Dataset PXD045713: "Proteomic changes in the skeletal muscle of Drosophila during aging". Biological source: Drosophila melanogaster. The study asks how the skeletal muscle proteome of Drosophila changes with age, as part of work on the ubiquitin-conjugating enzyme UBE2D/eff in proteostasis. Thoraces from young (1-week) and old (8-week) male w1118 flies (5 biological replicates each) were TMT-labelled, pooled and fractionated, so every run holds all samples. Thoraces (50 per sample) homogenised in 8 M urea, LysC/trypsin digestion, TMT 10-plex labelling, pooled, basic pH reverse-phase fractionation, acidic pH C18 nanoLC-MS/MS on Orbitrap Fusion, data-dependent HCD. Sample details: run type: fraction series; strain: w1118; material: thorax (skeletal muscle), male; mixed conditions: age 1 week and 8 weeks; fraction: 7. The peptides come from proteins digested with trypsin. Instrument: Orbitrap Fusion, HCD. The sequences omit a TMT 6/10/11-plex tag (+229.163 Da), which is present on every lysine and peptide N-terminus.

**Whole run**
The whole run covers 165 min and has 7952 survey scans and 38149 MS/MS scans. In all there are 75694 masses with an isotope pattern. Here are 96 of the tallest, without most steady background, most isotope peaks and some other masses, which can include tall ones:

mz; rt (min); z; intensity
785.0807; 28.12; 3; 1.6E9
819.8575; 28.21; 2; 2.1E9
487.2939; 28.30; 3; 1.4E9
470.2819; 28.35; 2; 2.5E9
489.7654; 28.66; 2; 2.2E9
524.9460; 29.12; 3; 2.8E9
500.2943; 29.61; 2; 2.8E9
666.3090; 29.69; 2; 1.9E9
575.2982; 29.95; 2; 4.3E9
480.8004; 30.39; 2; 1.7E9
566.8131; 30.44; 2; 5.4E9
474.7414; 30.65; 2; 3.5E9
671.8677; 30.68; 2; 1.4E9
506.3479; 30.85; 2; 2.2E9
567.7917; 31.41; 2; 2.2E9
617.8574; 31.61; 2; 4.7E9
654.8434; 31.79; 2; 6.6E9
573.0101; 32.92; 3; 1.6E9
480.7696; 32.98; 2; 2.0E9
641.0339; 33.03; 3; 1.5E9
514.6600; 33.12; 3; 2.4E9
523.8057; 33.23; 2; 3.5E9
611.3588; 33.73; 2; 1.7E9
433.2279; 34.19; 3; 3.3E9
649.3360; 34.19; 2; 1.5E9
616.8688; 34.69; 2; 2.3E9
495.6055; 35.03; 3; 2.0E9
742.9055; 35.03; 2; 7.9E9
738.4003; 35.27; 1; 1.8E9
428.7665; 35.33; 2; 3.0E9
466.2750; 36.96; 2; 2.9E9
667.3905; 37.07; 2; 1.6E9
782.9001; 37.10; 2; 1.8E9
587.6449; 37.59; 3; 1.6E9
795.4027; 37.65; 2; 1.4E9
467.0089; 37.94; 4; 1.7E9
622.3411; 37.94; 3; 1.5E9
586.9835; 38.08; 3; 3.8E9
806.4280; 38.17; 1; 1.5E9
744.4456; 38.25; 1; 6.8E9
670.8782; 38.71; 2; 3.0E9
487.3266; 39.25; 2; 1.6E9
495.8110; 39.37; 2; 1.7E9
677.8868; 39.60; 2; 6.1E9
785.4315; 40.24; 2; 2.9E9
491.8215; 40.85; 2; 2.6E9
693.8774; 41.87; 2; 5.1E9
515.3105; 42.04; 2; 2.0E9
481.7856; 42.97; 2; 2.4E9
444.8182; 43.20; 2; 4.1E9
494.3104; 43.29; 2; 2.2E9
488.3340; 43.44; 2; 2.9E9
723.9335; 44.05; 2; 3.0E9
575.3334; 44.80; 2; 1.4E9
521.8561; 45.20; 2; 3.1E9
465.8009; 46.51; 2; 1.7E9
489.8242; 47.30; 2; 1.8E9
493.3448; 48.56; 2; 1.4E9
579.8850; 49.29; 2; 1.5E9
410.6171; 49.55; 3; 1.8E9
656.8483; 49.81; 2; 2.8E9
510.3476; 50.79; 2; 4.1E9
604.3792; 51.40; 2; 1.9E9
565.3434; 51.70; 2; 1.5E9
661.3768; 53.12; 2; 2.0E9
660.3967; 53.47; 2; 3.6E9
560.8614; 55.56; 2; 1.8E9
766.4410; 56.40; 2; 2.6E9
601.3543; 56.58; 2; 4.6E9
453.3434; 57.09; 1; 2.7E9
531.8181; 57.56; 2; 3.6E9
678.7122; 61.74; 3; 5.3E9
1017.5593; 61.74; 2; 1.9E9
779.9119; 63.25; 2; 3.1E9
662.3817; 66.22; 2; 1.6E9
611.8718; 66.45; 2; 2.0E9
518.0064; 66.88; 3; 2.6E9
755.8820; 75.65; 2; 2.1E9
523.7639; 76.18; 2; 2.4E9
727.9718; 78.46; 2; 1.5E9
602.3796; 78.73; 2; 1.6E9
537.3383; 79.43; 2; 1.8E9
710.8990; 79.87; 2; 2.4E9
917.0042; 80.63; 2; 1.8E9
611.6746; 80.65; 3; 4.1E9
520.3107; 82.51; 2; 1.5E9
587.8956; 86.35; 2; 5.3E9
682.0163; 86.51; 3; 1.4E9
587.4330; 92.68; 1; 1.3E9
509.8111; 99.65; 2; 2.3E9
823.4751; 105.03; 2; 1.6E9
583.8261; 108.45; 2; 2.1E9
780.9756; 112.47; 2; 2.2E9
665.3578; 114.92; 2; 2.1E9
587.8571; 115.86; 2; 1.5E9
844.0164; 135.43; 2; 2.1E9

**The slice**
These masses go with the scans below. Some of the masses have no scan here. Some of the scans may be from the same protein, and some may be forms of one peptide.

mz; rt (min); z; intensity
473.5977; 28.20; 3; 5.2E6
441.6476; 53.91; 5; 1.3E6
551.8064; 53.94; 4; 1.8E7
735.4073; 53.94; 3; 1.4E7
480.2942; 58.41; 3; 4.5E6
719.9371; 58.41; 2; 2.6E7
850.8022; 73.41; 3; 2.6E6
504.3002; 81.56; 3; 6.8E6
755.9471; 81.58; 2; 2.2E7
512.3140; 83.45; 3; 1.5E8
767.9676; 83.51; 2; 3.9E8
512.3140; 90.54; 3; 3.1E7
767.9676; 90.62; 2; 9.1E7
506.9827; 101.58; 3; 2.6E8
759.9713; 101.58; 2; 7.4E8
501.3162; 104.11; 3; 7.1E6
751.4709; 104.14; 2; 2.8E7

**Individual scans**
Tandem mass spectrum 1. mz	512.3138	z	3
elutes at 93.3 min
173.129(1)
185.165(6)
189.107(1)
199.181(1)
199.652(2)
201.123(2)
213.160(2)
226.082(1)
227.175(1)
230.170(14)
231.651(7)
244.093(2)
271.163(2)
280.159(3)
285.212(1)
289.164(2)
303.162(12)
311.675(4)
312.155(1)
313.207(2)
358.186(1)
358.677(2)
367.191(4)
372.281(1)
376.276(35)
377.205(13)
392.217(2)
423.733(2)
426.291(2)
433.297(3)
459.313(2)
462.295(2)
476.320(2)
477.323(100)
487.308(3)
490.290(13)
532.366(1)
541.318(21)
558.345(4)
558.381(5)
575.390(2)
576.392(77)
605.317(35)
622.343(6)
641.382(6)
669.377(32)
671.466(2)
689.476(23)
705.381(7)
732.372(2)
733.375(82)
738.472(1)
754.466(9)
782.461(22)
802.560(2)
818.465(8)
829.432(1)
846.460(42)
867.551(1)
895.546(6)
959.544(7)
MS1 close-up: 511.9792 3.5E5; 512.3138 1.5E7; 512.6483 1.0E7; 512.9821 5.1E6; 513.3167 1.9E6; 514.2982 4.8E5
Top hit: M(+15.99)IDQLLVTK (confidence 99%)
Ions assigned: 376.276 y1, 477.323 y2, 576.392 y3, 689.476 y4, 802.560 y5, 377.205 b1, 490.290 b2, 605.317 b3, 733.375 b4, 846.460 b5, 959.544 b6, 459.313 y2-H2O, 558.381 y3-H2O, 671.466 y4-H2O, 426.291 b2-CH4SO, 541.318 b3-CH4SO, 669.377 b4-CH4SO, 782.461 b5-CH4SO, 829.432 b5-NH3, 895.546 b6-CH4SO, 462.295 a2, 705.381 a4, 818.465 a5, 173.129 internal VT-CO, 185.165 internal LV-CO, 199.181 internal LL-CO, 201.123 internal VT, 213.160 internal LV, 227.175 internal LL, 244.093 internal DQ, 230.170 whole tag

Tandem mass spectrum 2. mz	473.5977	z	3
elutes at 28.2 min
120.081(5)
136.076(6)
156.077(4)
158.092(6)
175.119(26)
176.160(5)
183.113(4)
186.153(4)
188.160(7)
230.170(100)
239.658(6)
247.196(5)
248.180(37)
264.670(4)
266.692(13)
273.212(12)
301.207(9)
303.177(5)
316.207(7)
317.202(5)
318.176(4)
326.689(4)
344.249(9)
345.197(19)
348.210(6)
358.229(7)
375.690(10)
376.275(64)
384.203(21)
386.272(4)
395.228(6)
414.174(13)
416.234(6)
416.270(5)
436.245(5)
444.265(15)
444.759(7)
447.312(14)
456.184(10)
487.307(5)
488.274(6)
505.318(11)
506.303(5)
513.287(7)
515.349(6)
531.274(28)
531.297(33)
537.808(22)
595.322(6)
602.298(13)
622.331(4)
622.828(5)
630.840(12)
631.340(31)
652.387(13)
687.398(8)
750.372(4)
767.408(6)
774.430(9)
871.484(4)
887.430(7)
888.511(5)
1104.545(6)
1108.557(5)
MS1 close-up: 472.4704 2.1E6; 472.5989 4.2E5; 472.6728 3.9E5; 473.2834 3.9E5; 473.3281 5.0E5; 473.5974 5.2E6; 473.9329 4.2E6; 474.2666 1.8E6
Top hit: RHEDFEK (confidence 98%)
Ions assigned: 376.275 y1, 505.318 y2, 652.387 y3, 386.272 b1, 326.689 b3++, 384.203 b4++, 487.307 y2-H2O, 506.303 b2-NH3, 318.176 b3-NH3++, 750.372 b4-NH3, 375.690 b4-NH3++, 120.081 imm F, 230.170 whole tag

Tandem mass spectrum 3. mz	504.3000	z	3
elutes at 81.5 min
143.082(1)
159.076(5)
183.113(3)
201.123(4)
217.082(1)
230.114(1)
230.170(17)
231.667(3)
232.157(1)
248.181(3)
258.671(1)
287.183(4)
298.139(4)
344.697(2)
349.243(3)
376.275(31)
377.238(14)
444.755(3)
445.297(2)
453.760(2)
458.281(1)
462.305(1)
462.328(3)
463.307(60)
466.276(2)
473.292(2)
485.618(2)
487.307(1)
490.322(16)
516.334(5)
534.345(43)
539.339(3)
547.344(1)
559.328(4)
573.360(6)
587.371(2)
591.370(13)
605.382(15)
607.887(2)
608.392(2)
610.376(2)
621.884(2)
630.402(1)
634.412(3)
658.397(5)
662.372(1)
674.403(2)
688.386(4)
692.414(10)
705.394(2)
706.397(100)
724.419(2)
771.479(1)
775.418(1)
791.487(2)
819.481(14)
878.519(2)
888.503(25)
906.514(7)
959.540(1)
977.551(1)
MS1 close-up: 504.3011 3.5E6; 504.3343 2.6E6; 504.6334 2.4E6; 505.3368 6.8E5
Top hit: FITDLSAASK (confidence 99%)
Ions assigned: 376.275 y1, 463.307 y2, 232.157 y2++, 534.345 y3, 605.382 y4, 692.414 y5, 377.238 b1, 490.322 b2, 591.370 b3, 706.397 b4, 819.481 b5, 906.514 b6, 977.551 b7, 445.297 y2-H2O, 516.334 y3-H2O, 258.671 y3-H2O++, 587.371 y4-H2O, 674.403 y5-H2O, 573.360 b3-H2O, 688.386 b4-H2O, 888.503 b6-H2O, 959.540 b7-H2O, 349.243 a1, 462.328 a2, 791.487 a5, 878.519 a6, 143.082 internal AA, 159.076 internal SA, 183.113 internal LS-H2O, 201.123 internal LS, 217.082 internal TD, 230.114 internal SAA, 230.170 whole tag

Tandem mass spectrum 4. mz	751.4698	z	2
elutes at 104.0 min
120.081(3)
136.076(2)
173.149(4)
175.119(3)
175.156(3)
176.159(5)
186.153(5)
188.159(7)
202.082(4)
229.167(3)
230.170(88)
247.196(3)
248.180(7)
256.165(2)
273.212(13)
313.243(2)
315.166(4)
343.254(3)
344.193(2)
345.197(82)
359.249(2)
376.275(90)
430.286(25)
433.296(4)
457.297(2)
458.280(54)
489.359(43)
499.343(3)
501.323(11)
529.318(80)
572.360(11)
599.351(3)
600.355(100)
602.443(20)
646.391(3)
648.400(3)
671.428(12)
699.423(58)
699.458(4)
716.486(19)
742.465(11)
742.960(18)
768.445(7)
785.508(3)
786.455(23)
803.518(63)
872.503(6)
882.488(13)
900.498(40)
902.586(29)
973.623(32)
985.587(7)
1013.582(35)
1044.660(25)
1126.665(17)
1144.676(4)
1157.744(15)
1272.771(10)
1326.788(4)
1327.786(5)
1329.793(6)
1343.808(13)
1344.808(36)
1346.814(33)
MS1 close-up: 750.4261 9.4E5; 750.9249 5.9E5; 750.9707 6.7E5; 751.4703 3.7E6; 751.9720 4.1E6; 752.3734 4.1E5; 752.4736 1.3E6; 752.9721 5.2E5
Top hit: DLAAVSNLLK (confidence 99%)
Ions assigned: 376.275 y1, 489.359 y2, 602.443 y3, 716.486 y4, 803.518 y5, 902.586 y6, 973.623 y7, 1044.660 y8, 1157.744 y9, 345.197 b1, 458.280 b2, 529.318 b3, 600.355 b4, 699.423 b5, 786.455 b6, 900.498 b7, 1013.582 b8, 1126.665 b9, 359.249 y1-NH3, 699.458 y4-NH3, 785.508 y5-H2O, 768.445 b6-H2O, 882.488 b7-H2O, 430.286 a2, 501.323 a3, 572.360 a4, 671.428 a5, 872.503 a7, 985.587 a8, 742.465 precursor-H2O++, 742.960 precursor-NH3++, 202.082 internal SN, 256.165 internal LAA, 315.166 internal SNL, 230.170 whole tag

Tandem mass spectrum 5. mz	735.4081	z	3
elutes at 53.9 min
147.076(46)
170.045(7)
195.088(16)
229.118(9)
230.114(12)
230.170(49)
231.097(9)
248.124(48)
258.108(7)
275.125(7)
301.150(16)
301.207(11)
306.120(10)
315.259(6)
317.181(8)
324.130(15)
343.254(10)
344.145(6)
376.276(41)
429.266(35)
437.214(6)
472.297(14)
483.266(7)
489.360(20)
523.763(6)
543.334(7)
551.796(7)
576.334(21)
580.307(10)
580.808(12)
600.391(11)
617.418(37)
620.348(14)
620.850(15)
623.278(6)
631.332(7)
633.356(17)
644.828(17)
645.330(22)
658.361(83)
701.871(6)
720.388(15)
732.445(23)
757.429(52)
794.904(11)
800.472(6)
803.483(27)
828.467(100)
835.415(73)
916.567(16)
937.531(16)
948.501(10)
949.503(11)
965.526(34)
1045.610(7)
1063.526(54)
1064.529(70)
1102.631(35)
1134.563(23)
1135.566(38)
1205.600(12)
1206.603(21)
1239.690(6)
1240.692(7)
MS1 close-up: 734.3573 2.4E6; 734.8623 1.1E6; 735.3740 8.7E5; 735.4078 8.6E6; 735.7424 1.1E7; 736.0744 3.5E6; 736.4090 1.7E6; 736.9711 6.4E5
Top hit: LEADVAHHGELADQLK (confidence 99%)
Ions assigned: 376.276 y1, 489.360 y2, 617.418 y3, 732.445 y4, 803.483 y5, 916.567 y6, 1045.610 y7, 1102.631 y8, 1239.690 y9, 620.348 y9++, 343.254 b1, 472.297 b2, 543.334 b3, 658.361 b4, 757.429 b5, 828.467 b6, 965.526 b7, 483.266 b7++, 551.796 b8++, 580.307 b9++, 644.828 b10++, 600.391 y3-NH3, 315.259 a1, 800.472 a6, 937.531 a7, 195.088 internal HG, 275.125 internal HH, 306.120 internal HGE-H2O, 324.130 internal HGE, 437.214 internal HGEL, 230.170 whole tag, 580.808 b9++ M+1, 620.850 y9++ M+1, 645.330 b10++ M+1, 1240.692 y9 M+1

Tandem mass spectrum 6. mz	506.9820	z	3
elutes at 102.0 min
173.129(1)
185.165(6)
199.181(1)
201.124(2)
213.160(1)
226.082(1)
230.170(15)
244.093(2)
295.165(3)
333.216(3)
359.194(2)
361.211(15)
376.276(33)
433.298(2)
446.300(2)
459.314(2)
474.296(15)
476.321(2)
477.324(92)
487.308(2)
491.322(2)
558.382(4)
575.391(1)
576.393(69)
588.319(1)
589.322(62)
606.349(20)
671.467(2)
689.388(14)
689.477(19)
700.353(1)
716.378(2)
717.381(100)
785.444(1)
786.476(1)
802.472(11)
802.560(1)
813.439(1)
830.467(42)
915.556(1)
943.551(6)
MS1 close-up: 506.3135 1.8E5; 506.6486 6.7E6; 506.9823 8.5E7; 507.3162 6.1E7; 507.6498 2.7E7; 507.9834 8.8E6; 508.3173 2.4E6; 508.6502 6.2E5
Relative to scan 1, the neutral mass is about 16.00 Da lighter. Recurring here: scan 1's y1, y2, y3, y4 and y5. Shifted by that mass: that scan's b1 to 361.211, b2 to 474.296, b3 to 589.322, b4 to 717.381, b5 to 830.467.
Top hit: MIDQLLVTK (confidence 99%)
Ions assigned: 376.276 y1, 477.324 y2, 576.393 y3, 689.477 y4, 802.560 y5, 361.211 b1, 474.296 b2, 589.322 b3, 717.381 b4, 830.467 b5, 943.551 b6, 459.314 y2-H2O, 558.382 y3-H2O, 671.467 y4-H2O, 700.353 b4-NH3, 813.439 b5-NH3, 333.216 a1, 446.300 a2, 689.388 a4, 802.472 a5, 915.556 a6, 173.129 internal VT-CO, 185.165 internal LV-CO, 201.124 internal VT, 213.160 internal LV, 244.093 internal DQ, 230.170 whole tag

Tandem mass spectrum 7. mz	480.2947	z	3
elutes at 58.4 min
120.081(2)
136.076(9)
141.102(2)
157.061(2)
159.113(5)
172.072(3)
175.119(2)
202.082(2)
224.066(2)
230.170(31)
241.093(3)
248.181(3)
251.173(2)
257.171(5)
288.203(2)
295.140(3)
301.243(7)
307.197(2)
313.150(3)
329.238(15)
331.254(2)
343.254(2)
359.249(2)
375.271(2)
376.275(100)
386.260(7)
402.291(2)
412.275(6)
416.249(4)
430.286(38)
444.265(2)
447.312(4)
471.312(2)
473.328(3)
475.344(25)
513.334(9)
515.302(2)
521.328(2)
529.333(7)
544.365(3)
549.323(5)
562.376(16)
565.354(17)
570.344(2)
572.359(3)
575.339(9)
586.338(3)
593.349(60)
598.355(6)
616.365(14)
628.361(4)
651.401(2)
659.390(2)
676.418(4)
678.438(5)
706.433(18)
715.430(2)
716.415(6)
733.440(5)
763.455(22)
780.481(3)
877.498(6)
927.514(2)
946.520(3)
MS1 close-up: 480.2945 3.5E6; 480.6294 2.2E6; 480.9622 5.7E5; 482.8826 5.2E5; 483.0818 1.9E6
Top hit: VTYLGNSVK (confidence 99%)
Ions assigned: 376.275 y1, 475.344 y2, 562.376 y3, 676.418 y4, 733.440 y5, 329.238 b1, 430.286 b2, 593.349 b3, 706.433 b4, 763.455 b5, 877.498 b6, 359.249 y1-NH3, 544.365 y3-H2O, 659.390 y4-NH3, 715.430 y5-H2O, 716.415 y5-NH3, 412.275 b2-H2O, 575.339 b3-H2O, 946.520 b7-H2O, 301.243 a1, 402.291 a2, 565.354 a3, 678.438 a4, 172.072 internal GN, 202.082 internal NS, 136.076 imm Y, 230.170 whole tag

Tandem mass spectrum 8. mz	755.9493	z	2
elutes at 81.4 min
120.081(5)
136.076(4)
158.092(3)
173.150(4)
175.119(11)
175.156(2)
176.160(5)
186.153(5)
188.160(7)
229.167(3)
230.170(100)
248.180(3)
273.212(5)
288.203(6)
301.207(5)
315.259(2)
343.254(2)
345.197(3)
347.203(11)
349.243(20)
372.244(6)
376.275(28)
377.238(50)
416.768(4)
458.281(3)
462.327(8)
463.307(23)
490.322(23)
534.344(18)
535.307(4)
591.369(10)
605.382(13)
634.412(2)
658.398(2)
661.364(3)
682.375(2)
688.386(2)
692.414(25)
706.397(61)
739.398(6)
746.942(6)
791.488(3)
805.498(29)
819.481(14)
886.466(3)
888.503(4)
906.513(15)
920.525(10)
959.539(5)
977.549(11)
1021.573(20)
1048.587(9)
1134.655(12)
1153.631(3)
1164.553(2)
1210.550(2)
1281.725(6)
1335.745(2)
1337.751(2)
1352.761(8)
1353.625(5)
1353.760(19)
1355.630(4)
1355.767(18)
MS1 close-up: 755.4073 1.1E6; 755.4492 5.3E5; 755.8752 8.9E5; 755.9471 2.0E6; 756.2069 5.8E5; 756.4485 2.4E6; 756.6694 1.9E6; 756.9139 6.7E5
The same neutral mass as scan 3, at another charge and at about the same time. Recurring here: scan 3's b5, b6, b7, y1, y2, y3, y4 and y5.
Top hit: FITDLSAASK (confidence 99%)
Ions assigned: 376.275 y1, 463.307 y2, 534.344 y3, 605.382 y4, 692.414 y5, 805.498 y6, 920.525 y7, 1021.573 y8, 1134.655 y9, 377.238 b1, 490.322 b2, 591.369 b3, 706.397 b4, 819.481 b5, 906.513 b6, 977.549 b7, 1048.587 b8, 688.386 b4-H2O, 888.503 b6-H2O, 959.539 b7-H2O, 349.243 a1, 462.327 a2, 791.488 a5, 746.942 precursor-H2O++, 120.081 imm F, 230.170 whole tag

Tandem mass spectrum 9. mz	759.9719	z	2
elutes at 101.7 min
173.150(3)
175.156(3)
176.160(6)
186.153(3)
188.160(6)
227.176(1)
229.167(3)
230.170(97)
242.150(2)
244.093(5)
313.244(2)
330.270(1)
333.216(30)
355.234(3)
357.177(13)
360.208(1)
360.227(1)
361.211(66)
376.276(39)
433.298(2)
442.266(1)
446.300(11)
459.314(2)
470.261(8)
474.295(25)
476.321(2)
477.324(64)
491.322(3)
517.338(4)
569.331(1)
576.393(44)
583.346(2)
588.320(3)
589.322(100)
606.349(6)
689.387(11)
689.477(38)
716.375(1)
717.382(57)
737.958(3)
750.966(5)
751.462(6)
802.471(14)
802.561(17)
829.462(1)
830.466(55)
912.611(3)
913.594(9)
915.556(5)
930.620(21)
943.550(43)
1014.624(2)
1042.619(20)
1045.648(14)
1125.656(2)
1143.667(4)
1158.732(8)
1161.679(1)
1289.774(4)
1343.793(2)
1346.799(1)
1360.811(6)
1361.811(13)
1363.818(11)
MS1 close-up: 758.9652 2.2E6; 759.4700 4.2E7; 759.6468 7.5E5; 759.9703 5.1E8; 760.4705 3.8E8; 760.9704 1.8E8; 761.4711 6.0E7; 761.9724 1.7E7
Same neutral mass as scan 6, at another charge and at about the same time. Recurring here: scan 6's b4, b5, b6, y1, y2, y3, y4 and y5.
Top hit: MIDQLLVTK (confidence 99%)
Ions assigned: 376.276 y1, 477.324 y2, 576.393 y3, 689.477 y4, 802.561 y5, 930.620 y6, 1045.648 y7, 1158.732 y8, 361.211 b1, 474.295 b2, 589.322 b3, 717.382 b4, 830.466 b5, 943.550 b6, 1042.619 b7, 1143.667 b8, 459.314 y2-H2O, 912.611 y6-H2O, 913.594 y6-NH3, 1125.656 b8-H2O, 333.216 a1, 446.300 a2, 689.387 a4, 802.471 a5, 915.556 a6, 1014.624 a7, 750.966 precursor-H2O++, 751.462 precursor-NH3++, 227.176 internal LL, 242.150 internal QL, 244.093 internal DQ, 355.234 internal QLL, 357.177 internal IDQ, 470.261 internal IDQL, 230.170 whole tag

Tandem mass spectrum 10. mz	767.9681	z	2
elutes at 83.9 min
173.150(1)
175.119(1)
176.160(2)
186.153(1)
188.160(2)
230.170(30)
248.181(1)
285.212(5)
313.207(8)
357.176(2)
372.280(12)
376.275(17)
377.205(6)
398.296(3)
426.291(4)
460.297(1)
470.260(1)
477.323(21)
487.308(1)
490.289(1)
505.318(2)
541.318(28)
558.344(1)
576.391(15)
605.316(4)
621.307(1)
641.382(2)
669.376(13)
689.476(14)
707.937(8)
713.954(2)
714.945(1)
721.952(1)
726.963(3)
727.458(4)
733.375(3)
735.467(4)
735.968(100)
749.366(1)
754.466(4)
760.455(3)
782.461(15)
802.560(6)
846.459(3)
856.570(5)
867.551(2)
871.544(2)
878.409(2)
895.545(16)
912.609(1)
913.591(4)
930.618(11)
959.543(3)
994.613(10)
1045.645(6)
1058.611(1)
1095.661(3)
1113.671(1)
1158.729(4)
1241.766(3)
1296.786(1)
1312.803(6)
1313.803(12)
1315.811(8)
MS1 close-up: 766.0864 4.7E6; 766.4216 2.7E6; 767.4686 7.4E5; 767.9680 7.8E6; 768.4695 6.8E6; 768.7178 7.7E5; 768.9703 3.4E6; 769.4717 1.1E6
Same neutral mass as scan 1, at another charge, but 9 min earlier. Recurring here: that scan's b4, b5, b6, y1, y2, y3, y4 and y5.
Top hit: M(+15.99)IDQLLVTK (confidence 99%)
Ions assigned: 376.275 y1, 477.323 y2, 576.391 y3, 689.476 y4, 802.560 y5, 930.618 y6, 1045.645 y7, 1158.729 y8, 377.205 b1, 490.289 b2, 605.316 b3, 733.375 b4, 846.459 b5, 959.543 b6, 1058.611 b7, 460.297 y2-NH3, 912.609 y6-H2O, 913.591 y6-NH3, 426.291 b2-CH4SO, 541.318 b3-CH4SO, 669.376 b4-CH4SO, 782.461 b5-CH4SO, 895.545 b6-CH4SO, 994.613 b7-CH4SO, 1095.661 b8-CH4SO, 735.968 precursor-CH4SO++, 357.176 internal IDQ, 470.260 internal IDQL, 230.170 whole tag

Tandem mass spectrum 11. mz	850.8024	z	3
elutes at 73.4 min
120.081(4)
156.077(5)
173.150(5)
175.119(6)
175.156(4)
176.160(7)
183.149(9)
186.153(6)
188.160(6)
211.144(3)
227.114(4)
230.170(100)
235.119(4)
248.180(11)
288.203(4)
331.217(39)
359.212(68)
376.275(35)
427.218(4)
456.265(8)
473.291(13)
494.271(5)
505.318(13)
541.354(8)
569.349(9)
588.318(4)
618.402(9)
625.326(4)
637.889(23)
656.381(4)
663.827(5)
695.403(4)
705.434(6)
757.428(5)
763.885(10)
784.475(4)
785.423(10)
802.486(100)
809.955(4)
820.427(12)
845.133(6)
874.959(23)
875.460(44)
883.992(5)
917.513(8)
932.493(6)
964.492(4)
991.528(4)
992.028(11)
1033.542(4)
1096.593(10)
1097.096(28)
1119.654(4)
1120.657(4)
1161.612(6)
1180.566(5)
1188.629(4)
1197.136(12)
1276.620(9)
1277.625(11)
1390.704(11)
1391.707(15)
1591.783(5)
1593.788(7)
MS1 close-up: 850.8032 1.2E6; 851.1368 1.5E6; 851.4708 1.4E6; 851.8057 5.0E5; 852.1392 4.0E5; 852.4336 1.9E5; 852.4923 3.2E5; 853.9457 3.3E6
Top hit: EPISEFTQDKDPSLEK (confidence 99%)
Ions assigned: 376.275 y1, 505.318 y2, 618.402 y3, 705.434 y4, 802.486 y5, 917.513 y6, 637.889 y7++, 695.403 y8++, 809.955 y10++, 991.528 y13++, 1096.593 y15++, 359.212 b1, 456.265 b2, 569.349 b3, 656.381 b4, 785.423 b5, 932.493 b6, 1033.542 b7, 1276.620 b9, 874.959 b11++, 784.475 y5-H2O, 331.217 a1, 541.354 a3, 757.428 a5, 845.133 precursor-NH3+++, 183.149 internal PI-CO, 211.144 internal PI, 427.218 internal PISE, 473.291 internal DK, 588.318 internal DKD, 120.081 imm F, 230.170 whole tag, 875.460 b11++ M+1, 1277.625 b9 M+1

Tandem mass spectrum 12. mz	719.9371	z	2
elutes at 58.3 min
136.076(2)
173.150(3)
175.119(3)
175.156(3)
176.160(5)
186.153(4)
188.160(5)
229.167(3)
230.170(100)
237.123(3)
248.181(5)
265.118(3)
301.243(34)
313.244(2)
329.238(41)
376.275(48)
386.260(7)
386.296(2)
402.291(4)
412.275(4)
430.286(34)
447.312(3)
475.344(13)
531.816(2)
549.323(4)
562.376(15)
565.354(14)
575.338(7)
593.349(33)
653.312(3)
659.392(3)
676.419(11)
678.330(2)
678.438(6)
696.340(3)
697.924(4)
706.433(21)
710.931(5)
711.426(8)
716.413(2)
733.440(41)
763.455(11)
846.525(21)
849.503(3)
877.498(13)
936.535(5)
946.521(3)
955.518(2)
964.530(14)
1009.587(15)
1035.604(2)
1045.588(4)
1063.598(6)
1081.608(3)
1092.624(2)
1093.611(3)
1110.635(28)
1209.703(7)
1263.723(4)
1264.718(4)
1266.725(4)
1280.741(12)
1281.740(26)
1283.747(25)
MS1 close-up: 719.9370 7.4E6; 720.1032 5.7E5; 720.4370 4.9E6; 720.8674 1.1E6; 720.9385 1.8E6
The same neutral mass as scan 7, in a different charge state and at about the same time. Recurring here: scan 7's b4, b5, b6, y1, y2, y3, y4 and y5.
Top hit: VTYLGNSVK (confidence 99%)
Ions assigned: 376.275 y1, 475.344 y2, 562.376 y3, 676.419 y4, 733.440 y5, 846.525 y6, 1009.587 y7, 1110.635 y8, 329.238 b1, 430.286 b2, 593.349 b3, 706.433 b4, 763.455 b5, 877.498 b6, 964.530 b7, 1063.598 b8, 659.392 y4-NH3, 716.413 y5-NH3, 1092.624 y8-H2O, 1093.611 y8-NH3, 412.275 b2-H2O, 575.338 b3-H2O, 946.521 b7-H2O, 1045.588 b8-H2O, 301.243 a1, 402.291 a2, 565.354 a3, 678.438 a4, 849.503 a6, 936.535 a7, 1035.604 a8, 710.931 precursor-H2O++, 711.426 precursor-NH3++, 237.123 internal TY-CO, 265.118 internal TY, 136.076 imm Y, 230.170 whole tag

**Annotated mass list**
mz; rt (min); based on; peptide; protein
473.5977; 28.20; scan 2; RHEDFEK; kst
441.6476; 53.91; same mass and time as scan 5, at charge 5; LEADVAHHGELADQLK; kst
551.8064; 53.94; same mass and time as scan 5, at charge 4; LEADVAHHGELADQLK; kst
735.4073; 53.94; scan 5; LEADVAHHGELADQLK; kst
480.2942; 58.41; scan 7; VTYLGNSVK; kst
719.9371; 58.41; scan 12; VTYLGNSVK; kst
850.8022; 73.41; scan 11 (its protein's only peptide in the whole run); EPISEFTQDKDPSLEK; Putative sodium-coupled neutral amino acid transporter 11 (Q8MRD1) (rests on one peptide)
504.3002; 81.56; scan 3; FITDLSAASK; kst
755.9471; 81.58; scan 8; FITDLSAASK; kst
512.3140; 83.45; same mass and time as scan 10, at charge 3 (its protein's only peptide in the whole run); M(+15.99)IDQLLVTK; ScsbetaA (rests on one peptide)
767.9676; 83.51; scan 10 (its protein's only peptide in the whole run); M(+15.99)IDQLLVTK; ScsbetaA (rests on one peptide)
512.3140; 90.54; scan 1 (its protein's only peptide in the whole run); M(+15.99)IDQLLVTK; ScsbetaA (rests on one peptide)
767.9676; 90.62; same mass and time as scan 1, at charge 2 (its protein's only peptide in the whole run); M(+15.99)IDQLLVTK; ScsbetaA (rests on one peptide)
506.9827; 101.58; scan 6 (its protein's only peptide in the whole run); MIDQLLVTK; ScsbetaA (rests on one peptide)
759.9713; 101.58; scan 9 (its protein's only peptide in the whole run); MIDQLLVTK; ScsbetaA (rests on one peptide)
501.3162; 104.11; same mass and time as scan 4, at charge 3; DLAAVSNLLK; kst
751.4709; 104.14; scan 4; DLAAVSNLLK; kst

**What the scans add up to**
- Scans 2, 3, 4, 5, 7, 8 and 12: 5 peptides of Karst, isoform E (kst, A8JNJ6). These scans cover residues 1070-1079, 1190-1198, 2965-2974, 2979-2994 and 3611-3617 of its 4337 residues.